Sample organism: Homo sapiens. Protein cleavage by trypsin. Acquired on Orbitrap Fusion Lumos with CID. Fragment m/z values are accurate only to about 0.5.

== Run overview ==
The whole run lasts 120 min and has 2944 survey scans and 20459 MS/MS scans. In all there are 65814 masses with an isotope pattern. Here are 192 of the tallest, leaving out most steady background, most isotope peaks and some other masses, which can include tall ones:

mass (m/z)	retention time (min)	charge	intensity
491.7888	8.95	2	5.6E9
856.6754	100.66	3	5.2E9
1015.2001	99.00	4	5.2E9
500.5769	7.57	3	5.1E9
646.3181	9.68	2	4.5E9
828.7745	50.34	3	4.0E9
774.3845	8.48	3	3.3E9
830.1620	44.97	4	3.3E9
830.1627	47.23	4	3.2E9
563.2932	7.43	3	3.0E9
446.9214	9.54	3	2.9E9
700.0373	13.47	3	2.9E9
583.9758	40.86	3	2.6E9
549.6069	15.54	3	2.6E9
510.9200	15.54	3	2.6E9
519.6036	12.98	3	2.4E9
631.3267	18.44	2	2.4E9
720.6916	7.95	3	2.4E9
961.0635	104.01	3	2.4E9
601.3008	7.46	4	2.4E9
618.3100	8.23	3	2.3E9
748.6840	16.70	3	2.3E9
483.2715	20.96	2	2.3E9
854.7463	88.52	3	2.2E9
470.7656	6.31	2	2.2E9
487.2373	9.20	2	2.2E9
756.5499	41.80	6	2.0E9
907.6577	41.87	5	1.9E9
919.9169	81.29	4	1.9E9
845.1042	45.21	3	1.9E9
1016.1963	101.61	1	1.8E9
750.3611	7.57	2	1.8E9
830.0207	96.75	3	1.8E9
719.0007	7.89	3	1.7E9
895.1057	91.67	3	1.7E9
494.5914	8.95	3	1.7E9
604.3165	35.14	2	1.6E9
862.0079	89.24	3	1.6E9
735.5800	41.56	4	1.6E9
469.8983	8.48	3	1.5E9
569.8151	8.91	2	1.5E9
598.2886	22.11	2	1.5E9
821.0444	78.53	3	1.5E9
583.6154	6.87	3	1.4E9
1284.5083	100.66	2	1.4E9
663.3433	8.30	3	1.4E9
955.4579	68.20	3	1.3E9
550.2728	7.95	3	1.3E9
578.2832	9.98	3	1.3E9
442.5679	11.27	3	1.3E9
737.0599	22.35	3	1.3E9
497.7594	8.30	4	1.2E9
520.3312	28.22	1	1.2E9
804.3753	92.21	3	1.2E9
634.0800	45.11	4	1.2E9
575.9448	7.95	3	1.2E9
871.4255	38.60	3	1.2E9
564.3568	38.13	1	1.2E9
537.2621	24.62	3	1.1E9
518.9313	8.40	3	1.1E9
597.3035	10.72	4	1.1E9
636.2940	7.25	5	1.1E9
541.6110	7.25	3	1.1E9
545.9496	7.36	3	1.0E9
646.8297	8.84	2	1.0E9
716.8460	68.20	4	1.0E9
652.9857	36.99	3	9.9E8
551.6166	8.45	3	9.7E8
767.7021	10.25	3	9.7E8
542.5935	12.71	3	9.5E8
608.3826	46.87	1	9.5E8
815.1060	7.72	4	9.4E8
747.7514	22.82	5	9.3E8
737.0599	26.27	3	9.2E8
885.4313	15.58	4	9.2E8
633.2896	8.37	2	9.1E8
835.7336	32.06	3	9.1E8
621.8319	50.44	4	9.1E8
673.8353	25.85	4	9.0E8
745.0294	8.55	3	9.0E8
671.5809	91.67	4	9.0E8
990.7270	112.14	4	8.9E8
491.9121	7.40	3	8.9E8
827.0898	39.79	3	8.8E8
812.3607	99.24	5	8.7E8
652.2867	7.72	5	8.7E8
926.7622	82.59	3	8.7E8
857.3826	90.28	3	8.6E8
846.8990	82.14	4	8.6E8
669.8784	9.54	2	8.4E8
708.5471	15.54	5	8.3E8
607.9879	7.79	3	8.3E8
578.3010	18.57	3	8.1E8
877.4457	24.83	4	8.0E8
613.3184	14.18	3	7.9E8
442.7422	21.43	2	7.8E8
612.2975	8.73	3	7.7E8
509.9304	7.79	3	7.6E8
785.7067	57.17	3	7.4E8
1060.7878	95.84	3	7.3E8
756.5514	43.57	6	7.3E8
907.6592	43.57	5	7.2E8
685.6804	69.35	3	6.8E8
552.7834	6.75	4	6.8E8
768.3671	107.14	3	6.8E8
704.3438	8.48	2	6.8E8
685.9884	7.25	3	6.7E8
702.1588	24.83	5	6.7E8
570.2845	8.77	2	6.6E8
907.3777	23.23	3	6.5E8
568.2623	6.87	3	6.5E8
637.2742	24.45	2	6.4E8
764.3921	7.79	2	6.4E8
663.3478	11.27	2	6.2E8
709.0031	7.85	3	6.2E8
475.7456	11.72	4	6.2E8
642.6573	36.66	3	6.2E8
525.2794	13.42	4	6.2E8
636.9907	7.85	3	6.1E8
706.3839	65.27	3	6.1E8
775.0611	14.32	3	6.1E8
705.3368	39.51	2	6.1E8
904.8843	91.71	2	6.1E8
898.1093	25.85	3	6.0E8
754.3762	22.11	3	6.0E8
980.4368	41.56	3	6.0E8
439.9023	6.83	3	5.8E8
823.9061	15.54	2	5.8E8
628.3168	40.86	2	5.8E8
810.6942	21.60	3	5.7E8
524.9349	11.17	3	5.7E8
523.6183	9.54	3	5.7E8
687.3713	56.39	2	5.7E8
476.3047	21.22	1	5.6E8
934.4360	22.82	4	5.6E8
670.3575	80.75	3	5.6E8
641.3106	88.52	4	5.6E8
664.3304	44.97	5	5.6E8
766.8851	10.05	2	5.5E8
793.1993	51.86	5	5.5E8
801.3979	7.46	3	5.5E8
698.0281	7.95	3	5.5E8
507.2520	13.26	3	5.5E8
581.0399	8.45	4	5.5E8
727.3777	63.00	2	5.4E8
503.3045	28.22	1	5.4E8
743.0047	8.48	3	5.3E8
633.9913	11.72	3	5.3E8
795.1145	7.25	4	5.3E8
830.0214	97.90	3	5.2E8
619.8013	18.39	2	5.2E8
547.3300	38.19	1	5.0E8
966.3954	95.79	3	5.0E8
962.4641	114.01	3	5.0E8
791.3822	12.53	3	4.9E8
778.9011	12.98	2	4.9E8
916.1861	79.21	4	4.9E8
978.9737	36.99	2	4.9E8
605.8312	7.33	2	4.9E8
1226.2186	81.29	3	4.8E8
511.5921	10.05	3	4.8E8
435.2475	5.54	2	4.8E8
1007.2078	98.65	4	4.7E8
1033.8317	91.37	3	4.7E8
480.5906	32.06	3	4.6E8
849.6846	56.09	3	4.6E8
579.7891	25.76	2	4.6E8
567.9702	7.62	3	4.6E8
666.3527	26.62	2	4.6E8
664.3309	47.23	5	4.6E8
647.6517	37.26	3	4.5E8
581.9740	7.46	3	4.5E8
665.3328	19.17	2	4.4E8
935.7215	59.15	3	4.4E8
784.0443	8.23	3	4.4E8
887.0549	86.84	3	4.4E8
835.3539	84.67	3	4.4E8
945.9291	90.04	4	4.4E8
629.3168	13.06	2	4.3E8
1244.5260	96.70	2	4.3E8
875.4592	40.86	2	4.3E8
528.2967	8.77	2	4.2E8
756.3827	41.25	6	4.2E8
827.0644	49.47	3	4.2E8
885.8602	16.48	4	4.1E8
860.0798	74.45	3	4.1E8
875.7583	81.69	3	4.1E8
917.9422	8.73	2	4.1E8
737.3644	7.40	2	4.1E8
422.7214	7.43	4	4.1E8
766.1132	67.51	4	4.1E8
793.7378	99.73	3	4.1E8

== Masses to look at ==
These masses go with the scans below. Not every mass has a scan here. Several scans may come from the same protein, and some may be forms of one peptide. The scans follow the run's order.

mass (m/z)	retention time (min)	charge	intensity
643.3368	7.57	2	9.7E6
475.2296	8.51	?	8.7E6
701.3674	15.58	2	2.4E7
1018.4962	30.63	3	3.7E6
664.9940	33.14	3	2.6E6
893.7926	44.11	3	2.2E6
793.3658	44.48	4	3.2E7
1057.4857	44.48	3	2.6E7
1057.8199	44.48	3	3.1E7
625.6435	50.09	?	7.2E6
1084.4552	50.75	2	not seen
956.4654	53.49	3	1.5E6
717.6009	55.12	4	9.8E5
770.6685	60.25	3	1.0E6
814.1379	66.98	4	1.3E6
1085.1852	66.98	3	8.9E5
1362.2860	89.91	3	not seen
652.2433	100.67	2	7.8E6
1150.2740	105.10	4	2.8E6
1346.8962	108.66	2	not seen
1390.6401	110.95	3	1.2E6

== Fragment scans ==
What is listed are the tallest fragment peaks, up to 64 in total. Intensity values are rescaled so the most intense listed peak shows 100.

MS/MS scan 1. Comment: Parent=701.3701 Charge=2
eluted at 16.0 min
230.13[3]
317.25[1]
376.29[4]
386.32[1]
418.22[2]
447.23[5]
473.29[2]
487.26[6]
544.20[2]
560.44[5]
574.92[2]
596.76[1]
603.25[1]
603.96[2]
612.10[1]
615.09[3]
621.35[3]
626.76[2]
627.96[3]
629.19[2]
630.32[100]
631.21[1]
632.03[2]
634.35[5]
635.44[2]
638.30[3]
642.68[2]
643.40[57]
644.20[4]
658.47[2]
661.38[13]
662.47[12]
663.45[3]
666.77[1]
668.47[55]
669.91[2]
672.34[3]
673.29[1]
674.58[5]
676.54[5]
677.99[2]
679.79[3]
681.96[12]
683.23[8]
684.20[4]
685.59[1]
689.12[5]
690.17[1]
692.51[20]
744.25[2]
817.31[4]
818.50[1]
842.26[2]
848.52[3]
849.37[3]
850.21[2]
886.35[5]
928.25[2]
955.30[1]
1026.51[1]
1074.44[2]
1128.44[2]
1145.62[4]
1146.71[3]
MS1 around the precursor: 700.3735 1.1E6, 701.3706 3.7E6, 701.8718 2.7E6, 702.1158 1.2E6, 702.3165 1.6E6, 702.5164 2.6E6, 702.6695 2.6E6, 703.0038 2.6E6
Proposed peptides: {"[TMT6plex]-STS[Phospho]QELAK[TMT6plex]": "fairly high, 90%"}
Protein: Solute carrier family 45 member 4 (SLC45A4, Q5BKX6)
Fragment annotation:
376.29  y1
418.22  b2
447.23  y2
487.26  b3-H3PO4
560.44  y3
615.09  b4-H3PO4
672.34  y4-NH3
673.29  y4-NH3 isotope
692.51  precursor-H2O 2+
744.25  b5-H3PO4
817.31  y5
818.50  y5 isotope
842.26  b5
886.35  y6-H3PO4

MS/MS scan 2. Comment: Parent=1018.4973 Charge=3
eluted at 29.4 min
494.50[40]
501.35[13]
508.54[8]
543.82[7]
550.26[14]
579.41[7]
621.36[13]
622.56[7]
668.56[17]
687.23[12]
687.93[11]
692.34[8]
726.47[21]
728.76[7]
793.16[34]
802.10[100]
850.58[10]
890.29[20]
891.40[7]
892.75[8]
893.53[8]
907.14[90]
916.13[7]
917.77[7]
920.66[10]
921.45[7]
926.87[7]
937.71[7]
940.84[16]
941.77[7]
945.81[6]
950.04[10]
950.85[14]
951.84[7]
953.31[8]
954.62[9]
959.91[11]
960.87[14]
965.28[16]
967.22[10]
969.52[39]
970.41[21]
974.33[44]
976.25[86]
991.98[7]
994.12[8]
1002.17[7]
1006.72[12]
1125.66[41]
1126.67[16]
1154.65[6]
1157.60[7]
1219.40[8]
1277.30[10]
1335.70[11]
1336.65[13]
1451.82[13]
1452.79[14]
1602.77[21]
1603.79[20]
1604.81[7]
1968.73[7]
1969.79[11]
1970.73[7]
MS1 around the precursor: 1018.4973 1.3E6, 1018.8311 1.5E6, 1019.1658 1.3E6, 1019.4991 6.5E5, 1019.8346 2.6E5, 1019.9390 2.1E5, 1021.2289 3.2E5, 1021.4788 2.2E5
Proposed peptides: {"[TMT6plex]-RDGEAQEAASETQPLSS[Phospho]PPTAASSK[TMT6plex]": "medium, 70%", "[TMT6plex]-RDGEAQEAASETQPLSSPPT[Phospho]AASSK[TMT6plex]": "very low, 25%", "[TMT6plex]-RDGEAQEAASETQPLS[Phospho]SPPTAASSK[TMT6plex]": "very low, 5%"}
These differ only in where the modification sits.
Protein: Calcineurin-binding protein cabin-1 (CABIN1, Q9Y6J0)
Fragment annotation under the best match:
494.50  y8 2+
501.35  b2
508.54  b7 2+
543.82  b8 2+
550.26  y3
579.41  b9 2+
621.36  y4
622.56  y4 isotope
687.23  b4 or b11 2+
692.34  y5
726.47  y12 2+
728.76  b12-H2O 2+
793.16  y6 or b13-H2O 2+
802.10  b13 2+
850.58  b14 2+
890.29  y7
891.40  y7 isotope
907.14  b15 2+
950.85  b16 2+
969.52  y8-H2O
970.41  y8-H2O isotope
1154.65  y9
1157.60  b9
1277.30  y23 2+
1336.65  y11-H2O
1451.82  y12
1452.79  y12 isotope
1602.77  b13
1603.79  b13 isotope

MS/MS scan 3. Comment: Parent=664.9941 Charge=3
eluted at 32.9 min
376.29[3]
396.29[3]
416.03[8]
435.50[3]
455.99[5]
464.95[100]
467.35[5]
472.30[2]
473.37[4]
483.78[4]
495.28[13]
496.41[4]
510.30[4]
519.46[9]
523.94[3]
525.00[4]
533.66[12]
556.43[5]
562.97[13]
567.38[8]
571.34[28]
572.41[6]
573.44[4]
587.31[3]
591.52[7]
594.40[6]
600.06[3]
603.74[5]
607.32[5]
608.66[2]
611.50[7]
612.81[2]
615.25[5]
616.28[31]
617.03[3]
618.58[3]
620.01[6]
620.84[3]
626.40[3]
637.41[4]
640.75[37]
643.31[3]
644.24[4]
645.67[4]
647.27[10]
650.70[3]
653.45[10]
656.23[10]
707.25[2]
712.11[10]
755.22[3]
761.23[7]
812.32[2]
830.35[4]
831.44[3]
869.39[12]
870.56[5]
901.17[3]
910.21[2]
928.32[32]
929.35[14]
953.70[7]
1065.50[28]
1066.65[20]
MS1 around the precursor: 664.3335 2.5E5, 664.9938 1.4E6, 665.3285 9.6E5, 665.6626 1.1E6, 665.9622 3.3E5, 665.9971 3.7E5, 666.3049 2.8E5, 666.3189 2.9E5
Proposed peptides: {"[TMT6plex]-QNVPSGGPVPS[Phospho]PQTYR": "fairly high, 95%"}
Protein: Protein PRRC2B (PRRC2B, Q5JSZ5)
Fragment annotation:
416.03  y6 2+ or y7-H3PO4 2+
464.95  y7 2+ or y8-H3PO4 2+
472.30  b2
533.66  b9 2+
562.97  y9 2+
567.38  y4
571.34  b3
572.41  b3 isotope
616.28  b11-H3PO4 2+
647.27  y5-NH3
656.23  b11-H2O 2+
712.11  y13 2+ or y14-H3PO4 2+
812.32  b6
830.35  y7-H3PO4
831.44  y7-H3PO4 isotope
869.39  b7
870.56  b7 isotope
928.32  y7
929.35  y7 isotope
1065.50  b9
1066.65  b9 isotope

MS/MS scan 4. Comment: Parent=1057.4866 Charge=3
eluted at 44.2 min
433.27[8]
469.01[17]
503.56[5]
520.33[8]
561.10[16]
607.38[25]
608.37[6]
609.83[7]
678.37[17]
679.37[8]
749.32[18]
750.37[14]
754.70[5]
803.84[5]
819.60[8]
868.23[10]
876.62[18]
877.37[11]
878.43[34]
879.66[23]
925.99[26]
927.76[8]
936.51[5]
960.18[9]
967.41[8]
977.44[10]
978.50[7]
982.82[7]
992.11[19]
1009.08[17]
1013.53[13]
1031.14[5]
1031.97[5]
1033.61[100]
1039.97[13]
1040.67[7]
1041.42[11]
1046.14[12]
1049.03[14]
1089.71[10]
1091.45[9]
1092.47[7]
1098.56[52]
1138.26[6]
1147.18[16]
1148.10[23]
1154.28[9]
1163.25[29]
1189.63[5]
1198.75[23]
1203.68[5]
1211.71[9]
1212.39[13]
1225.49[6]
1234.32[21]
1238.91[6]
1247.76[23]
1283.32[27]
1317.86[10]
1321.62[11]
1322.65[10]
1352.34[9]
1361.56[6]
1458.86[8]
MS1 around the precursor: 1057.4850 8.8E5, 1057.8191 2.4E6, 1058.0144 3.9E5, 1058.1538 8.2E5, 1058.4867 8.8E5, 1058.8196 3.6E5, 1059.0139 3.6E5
Proposed peptides: {"[TMT6plex]-SK[TMT6plex]FDS[Phospho]DEEEEDTENVEAASSGK[TMT6plex]": "fairly high, 85%", "[TMT6plex]-S[Phospho]K[TMT6plex]FDSDEEEEDTENVEAASSGK[TMT6plex]": "very low, 10%"}
These differ only in where the modification sits.
Protein: Arginine/serine-rich protein PNISR (PNISR, Q8TF01)
Fragment annotation under the best match:
433.27  y2
469.01  b4 2+
503.56  b5-H3PO4 2+
520.33  y3
561.10  b6-H3PO4 2+
607.38  y4
608.37  y4 isotope
609.83  b6 2+
678.37  y5
679.37  y5 isotope
749.32  y6
754.70  b9-H3PO4 2+
876.62  b11-H3PO4 2+
878.43  y7
936.51  b4
977.44  y8
978.50  y8 isotope
1040.67  b13 2+
1091.45  y9
1092.47  y9 isotope
1147.18  b15 2+
1211.71  b16 2+
1321.62  y11
1322.65  y11 isotope

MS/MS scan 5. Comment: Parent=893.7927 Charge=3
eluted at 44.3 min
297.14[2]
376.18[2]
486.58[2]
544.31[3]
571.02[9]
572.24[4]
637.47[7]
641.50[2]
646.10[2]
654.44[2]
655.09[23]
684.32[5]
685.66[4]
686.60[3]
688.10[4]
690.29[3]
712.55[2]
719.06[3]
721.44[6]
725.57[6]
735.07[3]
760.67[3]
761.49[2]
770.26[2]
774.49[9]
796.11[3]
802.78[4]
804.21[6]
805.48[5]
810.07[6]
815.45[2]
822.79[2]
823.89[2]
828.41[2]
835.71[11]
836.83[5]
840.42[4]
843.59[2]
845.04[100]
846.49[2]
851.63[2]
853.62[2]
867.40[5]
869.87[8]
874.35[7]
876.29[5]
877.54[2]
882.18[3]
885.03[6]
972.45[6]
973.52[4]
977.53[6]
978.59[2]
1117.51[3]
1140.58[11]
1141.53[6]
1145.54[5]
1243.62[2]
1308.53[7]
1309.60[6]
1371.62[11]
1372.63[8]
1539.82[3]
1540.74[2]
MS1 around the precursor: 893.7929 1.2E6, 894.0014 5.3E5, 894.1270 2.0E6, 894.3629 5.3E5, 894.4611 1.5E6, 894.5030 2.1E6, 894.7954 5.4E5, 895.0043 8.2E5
Proposed peptides: {"[TMT6plex]-QQPTPLT[Phospho]PAQPAPAPAPATTTGTR": "medium, 80%", "[TMT6plex]-QQPT[Phospho]PLTPAQPAPAPAPATTTGTR": "very low, 10%"}
These differ only in where the modification sits.
Protein: Calcineurin-binding protein cabin-1 (CABIN1, Q9Y6J0)
Fragment annotation under the best match:
571.02  y12 2+
655.09  y14 2+
684.32  b4
690.29  y7-NH3
719.06  y15 2+
721.44  b12-H3PO4 2+
802.78  y17 2+
804.21  y8
805.48  b14-H3PO4 2+
972.45  y10
977.53  b7-H3PO4
978.59  b7-H3PO4 isotope
1140.58  y12
1141.53  y12 isotope
1145.54  b9-H3PO4
1243.62  b9
1308.53  y14
1309.60  y14 isotope
1371.62  b10
1372.63  b10 isotope
1539.82  b12
1540.74  b12 isotope

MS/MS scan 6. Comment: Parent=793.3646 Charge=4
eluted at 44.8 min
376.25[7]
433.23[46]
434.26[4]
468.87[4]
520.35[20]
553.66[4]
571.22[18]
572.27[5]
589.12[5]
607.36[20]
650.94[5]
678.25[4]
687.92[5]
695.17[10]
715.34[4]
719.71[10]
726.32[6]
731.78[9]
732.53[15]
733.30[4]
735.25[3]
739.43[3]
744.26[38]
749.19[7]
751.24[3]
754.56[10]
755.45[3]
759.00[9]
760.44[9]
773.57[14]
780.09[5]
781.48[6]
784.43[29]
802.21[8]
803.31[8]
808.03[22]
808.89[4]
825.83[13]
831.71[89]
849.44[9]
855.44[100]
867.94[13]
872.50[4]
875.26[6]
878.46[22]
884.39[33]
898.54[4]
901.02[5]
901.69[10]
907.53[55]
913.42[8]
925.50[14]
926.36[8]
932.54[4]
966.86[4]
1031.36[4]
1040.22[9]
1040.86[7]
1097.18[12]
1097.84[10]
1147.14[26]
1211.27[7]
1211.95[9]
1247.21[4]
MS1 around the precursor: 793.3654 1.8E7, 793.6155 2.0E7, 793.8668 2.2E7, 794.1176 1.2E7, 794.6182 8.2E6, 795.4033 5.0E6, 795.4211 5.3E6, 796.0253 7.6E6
Same neutral mass as scan 4, at another charge. The peaks in common include scan 4's b4 2+, b15 2+, b16 2+, y2, y3, y4, y5 and y7.
Proposed peptides: {"[TMT6plex]-SK[TMT6plex]FDS[Phospho]DEEEEDTENVEAASSGK[TMT6plex]": "fairly high, 95%"}
Protein: Arginine/serine-rich protein PNISR (PNISR, Q8TF01)
Fragment annotation:
376.25  y1
433.23  y2
434.26  y2 isotope
468.87  b4 2+
520.35  y3
607.36  y4
678.25  y5
754.56  b9-H3PO4 2+
867.94  b10 2+
878.46  y7
925.50  b11 2+
1097.84  b14 2+ or b15-H3PO4 2+
1147.14  b15 2+
1211.95  b16 2+
1247.21  b17 2+

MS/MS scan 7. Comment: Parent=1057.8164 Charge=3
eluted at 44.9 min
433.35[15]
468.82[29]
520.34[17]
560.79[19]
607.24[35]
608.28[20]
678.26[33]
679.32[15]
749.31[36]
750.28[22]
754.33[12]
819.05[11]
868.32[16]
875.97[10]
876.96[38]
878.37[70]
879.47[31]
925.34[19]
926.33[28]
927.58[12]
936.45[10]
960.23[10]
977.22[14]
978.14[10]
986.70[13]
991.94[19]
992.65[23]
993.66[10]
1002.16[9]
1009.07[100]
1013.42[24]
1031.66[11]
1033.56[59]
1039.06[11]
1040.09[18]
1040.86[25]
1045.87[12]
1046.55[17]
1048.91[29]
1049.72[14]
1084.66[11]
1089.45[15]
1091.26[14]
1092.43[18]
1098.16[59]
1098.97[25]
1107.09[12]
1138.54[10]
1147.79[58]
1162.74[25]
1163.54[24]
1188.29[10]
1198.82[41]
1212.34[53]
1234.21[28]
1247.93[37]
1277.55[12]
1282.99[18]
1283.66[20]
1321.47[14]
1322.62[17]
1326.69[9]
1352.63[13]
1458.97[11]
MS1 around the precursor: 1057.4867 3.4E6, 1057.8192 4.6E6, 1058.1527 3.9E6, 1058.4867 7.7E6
Relative to scan 4, this peptide measures about 0.99 Da heavier. Shared peaks include that scan's b13 2+, y2, y3, y4, y5, y6 and y7.
Proposed peptides: {"[TMT6plex]-S[Phospho]K[TMT6plex]FDSDEEEEDTEN[Deamidated]VEAASSGK[TMT6plex]": "fairly high, 90%"}
Protein: Arginine/serine-rich protein PNISR (PNISR, Q8TF01)
Fragment annotation:
433.35  y2
520.34  y3
560.79  b6-H3PO4 2+
607.24  y4
678.26  y5
679.32  y5 isotope
749.31  y6
750.28  y6 isotope
754.33  b2 or b9-H3PO4 2+
819.05  b10-H3PO4 2+
878.37  y7
879.47  y7 isotope
925.34  b11 2+
977.22  y16 2+ or y8
1040.86  b13 2+
1048.91  b14-H3PO4 2+
1092.43  y9
1098.16  b14 2+
1138.54  b15-H2O 2+
1147.79  b15 2+
1198.82  b17-H3PO4 2+
1212.34  b16 2+
1234.21  b18-H3PO4 2+
1247.93  b17 2+
1277.55  b19-H3PO4 2+
1282.99  b18 2+
1322.62  y11
1326.69  b19 2+

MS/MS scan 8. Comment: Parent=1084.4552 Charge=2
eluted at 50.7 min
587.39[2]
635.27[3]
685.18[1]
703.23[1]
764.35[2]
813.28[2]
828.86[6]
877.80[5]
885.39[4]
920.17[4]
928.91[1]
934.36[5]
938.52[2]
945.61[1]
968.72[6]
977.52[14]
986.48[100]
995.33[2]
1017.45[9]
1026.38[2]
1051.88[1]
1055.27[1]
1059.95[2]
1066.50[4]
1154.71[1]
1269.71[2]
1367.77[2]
Proposed peptides: {"[TMT6plex]-K[TMT6plex]STYFS[Phospho]DEEELS[Phospho]D": "medium, 70%", "[TMT6plex]-K[TMT6plex]S[Phospho]TYFSDEEELS[Phospho]D": "very low, 15%", "[TMT6plex]-K[TMT6plex]ST[Phospho]YFSDEEELS[Phospho]D": "very low, 10%"}
These differ only in where the modification sits.
Protein: Zinc finger CCHC-type and RNA-binding motif-containing protein 1 (ZCRB1, Q8TBF4)
Fragment annotation under the best match:
587.39  b1
635.27  b7-H3PO4 2+
703.23  y6-H3PO4
764.35  b9-H3PO4 2+
828.86  b10-H3PO4 2+
885.39  b11-H3PO4 2+
938.52  b4
1154.71  b6-H3PO4
1269.71  b7-H3PO4
1367.77  b7

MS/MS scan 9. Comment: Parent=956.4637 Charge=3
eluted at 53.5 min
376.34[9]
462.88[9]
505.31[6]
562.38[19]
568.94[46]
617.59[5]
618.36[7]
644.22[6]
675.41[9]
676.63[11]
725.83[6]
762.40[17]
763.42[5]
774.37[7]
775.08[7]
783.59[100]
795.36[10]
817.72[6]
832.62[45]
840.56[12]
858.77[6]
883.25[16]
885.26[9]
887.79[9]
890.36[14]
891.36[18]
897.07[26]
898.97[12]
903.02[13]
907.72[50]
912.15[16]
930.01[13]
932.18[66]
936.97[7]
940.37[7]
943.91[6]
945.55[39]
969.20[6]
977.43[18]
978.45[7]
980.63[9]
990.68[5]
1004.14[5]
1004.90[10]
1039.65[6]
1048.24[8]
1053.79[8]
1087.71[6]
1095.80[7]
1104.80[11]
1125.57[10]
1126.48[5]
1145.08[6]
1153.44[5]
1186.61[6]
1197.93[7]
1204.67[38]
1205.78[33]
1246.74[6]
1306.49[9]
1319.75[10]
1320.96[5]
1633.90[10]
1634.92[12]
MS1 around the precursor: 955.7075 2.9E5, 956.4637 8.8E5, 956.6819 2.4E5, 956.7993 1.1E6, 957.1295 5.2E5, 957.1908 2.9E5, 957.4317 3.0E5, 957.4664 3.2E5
Proposed peptides: {"[TMT6plex]-REGPGS[Phospho]EPDSQVDGGLSGASLGEK[TMT6plex]": "high, 98%"}
Protein: Protein PRRC2B (PRRC2B, Q5JSZ5)
Fragment annotation:
376.34  y1
462.88  b7-H3PO4 2+
505.31  y2
562.38  y3
568.94  b9-H3PO4 2+
675.41  y4
676.63  b11-H3PO4 2+
725.83  b12-H3PO4 2+
762.40  y5
763.42  y5 isotope
775.08  b12 2+
783.59  b13-H3PO4 2+
795.36  b6-H3PO4
817.72  y15 2+
832.62  b13 2+
840.56  b15-H3PO4 2+
890.36  y7
897.07  b16-H3PO4 2+
936.97  b16-H2O 2+
940.37  b17-H3PO4 2+
945.55  b16 2+
969.20  b18-H3PO4 2+
977.43  y8
978.45  y8 isotope
980.63  b17-H2O 2+
1004.90  b19-H3PO4 2+
1048.24  b20-H3PO4 2+
1053.79  b19 2+
1104.80  b21-H3PO4 2+
1153.44  b21 2+
1186.61  y11-H2O
1197.93  b23-H3PO4 2+
1204.67  y11
1205.78  y11 isotope
1246.74  b23 2+
1319.75  y12
1633.90  y15
1634.92  y15 isotope

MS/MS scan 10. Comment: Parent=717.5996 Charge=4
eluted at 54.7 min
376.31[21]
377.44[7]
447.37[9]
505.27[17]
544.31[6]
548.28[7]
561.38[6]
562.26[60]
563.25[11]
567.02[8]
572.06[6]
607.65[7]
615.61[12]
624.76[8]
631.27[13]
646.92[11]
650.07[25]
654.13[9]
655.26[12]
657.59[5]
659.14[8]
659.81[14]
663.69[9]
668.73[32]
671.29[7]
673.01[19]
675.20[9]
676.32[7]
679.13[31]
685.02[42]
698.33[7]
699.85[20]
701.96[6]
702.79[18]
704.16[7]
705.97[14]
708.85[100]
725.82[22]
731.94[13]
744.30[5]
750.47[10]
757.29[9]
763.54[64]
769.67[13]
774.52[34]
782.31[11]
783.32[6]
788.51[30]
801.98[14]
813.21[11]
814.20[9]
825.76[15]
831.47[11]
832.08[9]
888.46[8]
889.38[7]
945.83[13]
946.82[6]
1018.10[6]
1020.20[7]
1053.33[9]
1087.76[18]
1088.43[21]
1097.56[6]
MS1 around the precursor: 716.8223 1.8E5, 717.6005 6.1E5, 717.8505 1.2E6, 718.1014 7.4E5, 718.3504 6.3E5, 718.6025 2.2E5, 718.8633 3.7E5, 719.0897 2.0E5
Same neutral mass as scan 9, in a different charge state. A modification may sit on another residue here, which would move the fragments between the two sites. The peaks in common include that scan's b16 2+, b19 2+, y1, y2, y3 and y4.
Proposed peptides: {"[TMT6plex]-REGPGSEPDS[Phospho]QVDGGLSGASLGEK[TMT6plex]": "medium, 65%", "[TMT6plex]-REGPGS[Phospho]EPDSQVDGGLSGASLGEK[TMT6plex]": "very low, 30%"}
These differ only in where the modification sits.
Protein: Protein PRRC2B (PRRC2B, Q5JSZ5)
Fragment annotation under the best match:
376.31  y1
377.44  y1 isotope
505.27  y2
562.26  y3
563.25  y3 isotope
675.20  y4
813.21  b6
945.83  b16 2+
1018.10  b18 2+
1053.33  b19 2+

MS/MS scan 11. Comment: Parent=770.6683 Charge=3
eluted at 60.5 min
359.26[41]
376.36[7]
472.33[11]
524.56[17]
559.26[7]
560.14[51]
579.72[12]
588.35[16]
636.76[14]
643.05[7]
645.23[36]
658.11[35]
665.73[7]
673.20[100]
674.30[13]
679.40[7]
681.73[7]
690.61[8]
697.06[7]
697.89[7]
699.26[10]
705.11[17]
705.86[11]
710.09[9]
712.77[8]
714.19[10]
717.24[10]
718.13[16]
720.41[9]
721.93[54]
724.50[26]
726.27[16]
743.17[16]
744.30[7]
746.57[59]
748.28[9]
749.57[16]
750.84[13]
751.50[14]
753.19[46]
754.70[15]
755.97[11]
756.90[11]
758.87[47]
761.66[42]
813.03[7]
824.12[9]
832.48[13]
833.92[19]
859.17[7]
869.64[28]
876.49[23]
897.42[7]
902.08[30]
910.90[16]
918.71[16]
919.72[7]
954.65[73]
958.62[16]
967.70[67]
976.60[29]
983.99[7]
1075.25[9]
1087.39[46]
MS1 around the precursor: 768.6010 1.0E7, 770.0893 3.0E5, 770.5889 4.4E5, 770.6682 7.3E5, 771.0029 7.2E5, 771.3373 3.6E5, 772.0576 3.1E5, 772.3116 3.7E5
Proposed peptides: {"[TMT6plex]-LSFSDS[Phospho]ESDNSADSSLPSR": "very low, 20%", "[TMT6plex]-LSFSDSESDNS[Phospho]ADSSLPSR": "very low, 20%", "[TMT6plex]-LS[Phospho]FSDSESDNSADSSLPSR": "very low, 20%", "[TMT6plex]-LSFSDSES[Phospho]DNSADSSLPSR": "very low, 15%"}
These differ only in where the modification sits.
Protein: Protein ENL (MLLT1, Q03111), if the peptide is right
Fragment annotation under the best match:
359.26  y3
472.33  y4
726.27  b12-H3PO4 2+
761.66  y7
824.12  y15 2+ or b13-H2O 2+
832.48  y8
876.49  b14 2+
910.90  b15-H2O 2+
967.70  b16-H2O 2+
976.60  b16 2+

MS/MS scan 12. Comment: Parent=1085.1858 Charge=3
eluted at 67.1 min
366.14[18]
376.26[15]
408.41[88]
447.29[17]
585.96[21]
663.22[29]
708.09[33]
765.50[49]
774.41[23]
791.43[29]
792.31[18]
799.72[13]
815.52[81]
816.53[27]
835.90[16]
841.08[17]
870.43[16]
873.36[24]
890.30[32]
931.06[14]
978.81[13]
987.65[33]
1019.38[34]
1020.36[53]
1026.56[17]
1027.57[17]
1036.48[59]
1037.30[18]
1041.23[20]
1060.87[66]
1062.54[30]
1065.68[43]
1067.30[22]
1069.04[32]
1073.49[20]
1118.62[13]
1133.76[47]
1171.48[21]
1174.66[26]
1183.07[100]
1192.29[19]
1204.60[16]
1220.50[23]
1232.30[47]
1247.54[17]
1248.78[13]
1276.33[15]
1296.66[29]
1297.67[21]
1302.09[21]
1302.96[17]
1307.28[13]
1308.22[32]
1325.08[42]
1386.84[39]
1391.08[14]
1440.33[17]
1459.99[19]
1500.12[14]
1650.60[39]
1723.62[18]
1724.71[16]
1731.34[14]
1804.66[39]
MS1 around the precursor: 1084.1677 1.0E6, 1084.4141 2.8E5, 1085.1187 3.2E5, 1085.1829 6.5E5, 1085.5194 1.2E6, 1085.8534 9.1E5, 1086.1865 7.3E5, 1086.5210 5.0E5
Proposed peptides: {"[TMT6plex]-K[TMT6plex]LDPEEEDDS[Phospho]FNNYEVQSEAK[TMT6plex]": "high, 99%"}
Protein: Calcineurin-binding protein cabin-1 (CABIN1, Q9Y6J0)
Fragment annotation:
376.26  y1
408.41  b3 2+
447.29  y2
585.96  b6 2+
663.22  y4
708.09  b8 2+
765.50  b9 2+
774.41  y5-NH3
791.43  y5
792.31  y5 isotope
815.52  b3
816.53  b3 isotope
873.36  b11-H3PO4 2+ or y6-NH3
890.30  y6
987.65  b13-H3PO4 2+
1019.38  y7
1036.48  b13 2+
1069.04  b14-H3PO4 2+
1133.76  b15-H3PO4 2+
1171.48  y17 2+
1220.50  y18 2+
1232.30  b16 2+
1247.54  b17-H3PO4 2+
1296.66  y9
1297.67  y9 isotope
1391.08  b20-H3PO4 2+

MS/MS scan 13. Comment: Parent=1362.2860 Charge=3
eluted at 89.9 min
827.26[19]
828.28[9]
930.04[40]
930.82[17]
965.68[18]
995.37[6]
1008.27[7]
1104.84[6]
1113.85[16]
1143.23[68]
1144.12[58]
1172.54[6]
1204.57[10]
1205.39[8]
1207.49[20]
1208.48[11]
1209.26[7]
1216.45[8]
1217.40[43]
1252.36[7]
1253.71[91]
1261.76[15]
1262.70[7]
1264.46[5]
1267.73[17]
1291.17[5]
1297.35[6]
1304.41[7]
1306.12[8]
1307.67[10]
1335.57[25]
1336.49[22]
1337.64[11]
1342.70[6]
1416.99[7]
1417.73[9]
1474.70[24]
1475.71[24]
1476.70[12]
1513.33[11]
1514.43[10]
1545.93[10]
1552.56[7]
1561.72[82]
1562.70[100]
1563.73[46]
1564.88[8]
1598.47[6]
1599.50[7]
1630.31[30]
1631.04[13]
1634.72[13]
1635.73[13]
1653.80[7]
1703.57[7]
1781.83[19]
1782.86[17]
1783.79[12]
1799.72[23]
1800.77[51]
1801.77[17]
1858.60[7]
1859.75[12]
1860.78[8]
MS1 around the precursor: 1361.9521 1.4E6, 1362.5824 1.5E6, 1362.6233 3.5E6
Proposed peptides: {"[TMT6plex]-GS[Phospho]PEFPAQETPTTFPEEAPTVSPAVAQSNSSEEEAR via the M+1 peak": "fairly high, 85%"}
Protein: Protein PRRC2B (PRRC2B, Q5JSZ5)
Fragment annotation:
827.26  b5
828.28  b5 isotope
930.04  y18 2+
965.68  y19 2+
995.37  b7
1008.27  y9
1113.85  b18 2+
1143.23  y22 2+
1207.49  y11
1208.48  y11 isotope
1216.45  y23 2+
1335.57  b10-H2O
1336.49  b10-H2O isotope
1474.70  y14
1475.71  y14 isotope
1561.72  y15
1630.31  b29-H2O 2+
1634.72  b13-H2O
1781.83  b32-H2O 2+ or b14-H2O
1799.72  b14

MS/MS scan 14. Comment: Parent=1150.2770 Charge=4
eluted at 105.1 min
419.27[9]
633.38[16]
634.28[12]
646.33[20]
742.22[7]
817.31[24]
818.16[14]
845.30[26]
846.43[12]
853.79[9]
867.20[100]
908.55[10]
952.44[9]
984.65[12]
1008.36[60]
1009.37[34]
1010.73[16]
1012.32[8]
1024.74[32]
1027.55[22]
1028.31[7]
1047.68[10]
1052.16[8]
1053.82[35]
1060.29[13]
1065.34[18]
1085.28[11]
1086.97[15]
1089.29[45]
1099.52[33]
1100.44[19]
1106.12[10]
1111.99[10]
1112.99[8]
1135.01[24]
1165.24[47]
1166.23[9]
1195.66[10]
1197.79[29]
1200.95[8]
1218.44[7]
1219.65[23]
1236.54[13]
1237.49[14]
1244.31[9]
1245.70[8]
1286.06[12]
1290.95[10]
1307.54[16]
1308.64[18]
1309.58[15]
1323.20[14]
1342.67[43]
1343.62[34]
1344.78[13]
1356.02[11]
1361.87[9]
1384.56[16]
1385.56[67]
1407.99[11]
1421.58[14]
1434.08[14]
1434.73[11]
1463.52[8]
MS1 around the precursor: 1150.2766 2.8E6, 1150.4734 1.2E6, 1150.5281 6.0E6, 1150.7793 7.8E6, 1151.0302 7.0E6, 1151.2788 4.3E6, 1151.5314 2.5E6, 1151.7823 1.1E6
Proposed peptides: {"[TMT6plex]-SAEEPGALDGGEPHGVPAFPDEVQS[Phospho]EHELALDYPDVDIMR": "high, 99%"}
Protein: Solute carrier family 45 member 4 (SLC45A4, Q5BKX6)
Fragment annotation:
419.27  y3
633.38  y5
646.33  b4
817.31  b15 2+
845.30  y7
846.43  y7 isotope
867.20  b16 2+
908.55  y15 2+
984.65  b8 or b27-H3PO4 3+
1008.36  y8
1009.37  y8 isotope
1024.74  b19 2+
1053.82  y27 3+ or y28-H3PO4 3+
1060.29  b28 3+
1099.52  b9
1100.44  b9 isotope
1165.24  b32-H3PO4 3+
1197.79  b32 3+
1236.54  y10
1307.54  y11
1308.64  b24 2+
1342.67  b12
1343.62  b12 isotope
1385.56  y23 2+
1421.58  b13-H2O
1434.08  y24 2+ or y25-H3PO4 2+

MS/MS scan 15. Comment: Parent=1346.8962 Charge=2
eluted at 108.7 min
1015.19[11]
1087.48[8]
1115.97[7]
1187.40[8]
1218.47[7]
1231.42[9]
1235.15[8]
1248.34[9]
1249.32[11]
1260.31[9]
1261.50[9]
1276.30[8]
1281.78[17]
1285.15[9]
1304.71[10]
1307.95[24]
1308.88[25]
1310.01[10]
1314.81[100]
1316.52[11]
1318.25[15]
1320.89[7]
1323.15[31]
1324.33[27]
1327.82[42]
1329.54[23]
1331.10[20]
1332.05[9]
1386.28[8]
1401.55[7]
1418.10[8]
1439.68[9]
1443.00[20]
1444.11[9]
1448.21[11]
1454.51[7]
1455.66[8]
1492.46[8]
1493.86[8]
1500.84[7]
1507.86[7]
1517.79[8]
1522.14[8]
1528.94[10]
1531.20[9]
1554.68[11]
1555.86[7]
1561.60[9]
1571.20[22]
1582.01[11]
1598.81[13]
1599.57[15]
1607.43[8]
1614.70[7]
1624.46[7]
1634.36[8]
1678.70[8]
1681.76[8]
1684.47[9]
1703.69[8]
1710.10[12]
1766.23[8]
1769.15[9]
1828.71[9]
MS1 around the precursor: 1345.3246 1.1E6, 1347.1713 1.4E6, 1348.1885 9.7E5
Proposed peptides: unidentified

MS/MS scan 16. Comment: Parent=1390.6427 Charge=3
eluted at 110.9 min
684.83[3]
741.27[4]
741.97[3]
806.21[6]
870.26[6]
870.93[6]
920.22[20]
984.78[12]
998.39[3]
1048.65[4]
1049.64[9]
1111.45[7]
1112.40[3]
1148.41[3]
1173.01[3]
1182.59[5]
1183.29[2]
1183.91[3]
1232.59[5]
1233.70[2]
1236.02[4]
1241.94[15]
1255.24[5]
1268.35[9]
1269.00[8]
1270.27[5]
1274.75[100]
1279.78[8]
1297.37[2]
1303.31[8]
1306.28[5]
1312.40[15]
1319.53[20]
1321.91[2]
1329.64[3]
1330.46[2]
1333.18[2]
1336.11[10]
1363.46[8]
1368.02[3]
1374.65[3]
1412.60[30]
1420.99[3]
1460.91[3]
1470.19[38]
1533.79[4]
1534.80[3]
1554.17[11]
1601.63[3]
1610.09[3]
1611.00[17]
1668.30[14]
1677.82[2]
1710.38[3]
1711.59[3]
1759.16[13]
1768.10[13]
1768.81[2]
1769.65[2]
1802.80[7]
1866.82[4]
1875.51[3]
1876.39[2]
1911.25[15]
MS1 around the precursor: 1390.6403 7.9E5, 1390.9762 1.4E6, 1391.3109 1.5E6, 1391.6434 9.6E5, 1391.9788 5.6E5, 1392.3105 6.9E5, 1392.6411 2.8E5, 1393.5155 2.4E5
Proposed peptides: {"[TMT6plex]-K[TMT6plex]APEPEEEIEEVEES[Phospho]EDEGEDPALDSLSQAIAF": "high, 98%"}
Protein: Zinc finger CCHC-type and RNA-binding motif-containing protein 1 (ZCRB1, Q8TBF4)
Fragment annotation:
684.83  b8 2+
920.22  b12 2+
984.78  b13 2+
1148.41  b16-H3PO4 2+
1232.59  y12
1233.70  y12 isotope
1270.27  b18-H3PO4 2+
1319.53  b18 2+
1329.64  y13-H2O
1330.46  y13-H2O isotope
1363.46  b20-H3PO4 2+
1412.60  b20 2+
1420.99  b21-H3PO4 2+
1533.79  y15
1534.80  y15 isotope
1554.17  b23 2+
1611.00  b10
1759.16  b27-H2O 2+ or b27-NH3 2+
1768.10  b27 2+
1875.51  b29 2+
1911.25  b30 2+

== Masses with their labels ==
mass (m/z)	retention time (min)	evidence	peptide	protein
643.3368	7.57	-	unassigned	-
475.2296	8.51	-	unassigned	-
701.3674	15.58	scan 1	[TMT6plex]-STS[Phospho]QELAK[TMT6plex]	SLC45A4
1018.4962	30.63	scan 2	[TMT6plex]-RDGEAQEAASETQPLSS[Phospho]PPTAASSK[TMT6plex] (site uncertain)	CABIN1
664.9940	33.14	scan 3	[TMT6plex]-QNVPSGGPVPS[Phospho]PQTYR	PRRC2B
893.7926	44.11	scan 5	[TMT6plex]-QQPTPLT[Phospho]PAQPAPAPAPATTTGTR (site uncertain)	CABIN1
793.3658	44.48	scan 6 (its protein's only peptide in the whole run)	[TMT6plex]-SK[TMT6plex]FDS[Phospho]DEEEEDTENVEAASSGK[TMT6plex]	PNISR (rests on one peptide)
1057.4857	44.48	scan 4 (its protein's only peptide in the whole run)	[TMT6plex]-SK[TMT6plex]FDS[Phospho]DEEEEDTENVEAASSGK[TMT6plex] (site uncertain)	PNISR (rests on one peptide)
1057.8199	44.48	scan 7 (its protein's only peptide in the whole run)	[TMT6plex]-S[Phospho]K[TMT6plex]FDSDEEEEDTEN[Deamidated]VEAASSGK[TMT6plex]	PNISR (rests on one peptide)
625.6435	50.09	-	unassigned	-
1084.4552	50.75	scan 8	[TMT6plex]-K[TMT6plex]STYFS[Phospho]DEEELS[Phospho]D (site uncertain)	ZCRB1
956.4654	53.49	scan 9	[TMT6plex]-REGPGS[Phospho]EPDSQVDGGLSGASLGEK[TMT6plex]	PRRC2B
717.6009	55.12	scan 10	[TMT6plex]-REGPGSEPDS[Phospho]QVDGGLSGASLGEK[TMT6plex] (site uncertain)	PRRC2B
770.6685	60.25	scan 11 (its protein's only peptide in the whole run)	[TMT6plex]-LSFSDS[Phospho]ESDNSADSSLPSR (only a guess)	MLLT1, if the peptide is right (rests on one peptide)
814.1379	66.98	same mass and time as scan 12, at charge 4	[TMT6plex]-K[TMT6plex]LDPEEEDDS[Phospho]FNNYEVQSEAK[TMT6plex]	CABIN1
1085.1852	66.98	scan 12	[TMT6plex]-K[TMT6plex]LDPEEEDDS[Phospho]FNNYEVQSEAK[TMT6plex]	CABIN1
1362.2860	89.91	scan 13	[TMT6plex]-GS[Phospho]PEFPAQETPTTFPEEAPTVSPAVAQSNSSEEEAR via the M+1 peak	PRRC2B
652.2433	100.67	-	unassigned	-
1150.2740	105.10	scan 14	[TMT6plex]-SAEEPGALDGGEPHGVPAFPDEVQS[Phospho]EHELALDYPDVDIMR	SLC45A4
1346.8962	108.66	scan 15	unassigned	-
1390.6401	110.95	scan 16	[TMT6plex]-K[TMT6plex]APEPEEEIEEVEES[Phospho]EDEGEDPALDSLSQAIAF	ZCRB1

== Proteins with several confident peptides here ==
- Scans 1 and 14: 2 peptides of Solute carrier family 45 member 4 (SLC45A4, Q5BKX6). These scans cover residues 265-304 and 346-353 of its 768 residues.
- Scans 2, 5 and 12: 3 peptides of Calcineurin-binding protein cabin-1 (CABIN1, Q9Y6J0). These scans cover residues 424-444, 1808-1831 and 2078-2102 of its 2220 residues.
- Scans 3, 9, 10 and 13: 3 peptides of Protein PRRC2B (PRRC2B, Q5JSZ5). These scans cover residues 574-609, 1390-1413 and 2143-2158 of its 2229 residues.
- Scans 8 and 16: 2 peptides of Zinc finger CCHC-type and RNA-binding motif-containing protein 1 (ZCRB1, Q8TBF4). These scans cover residues 141-173 and 205-217 of its 217 residues.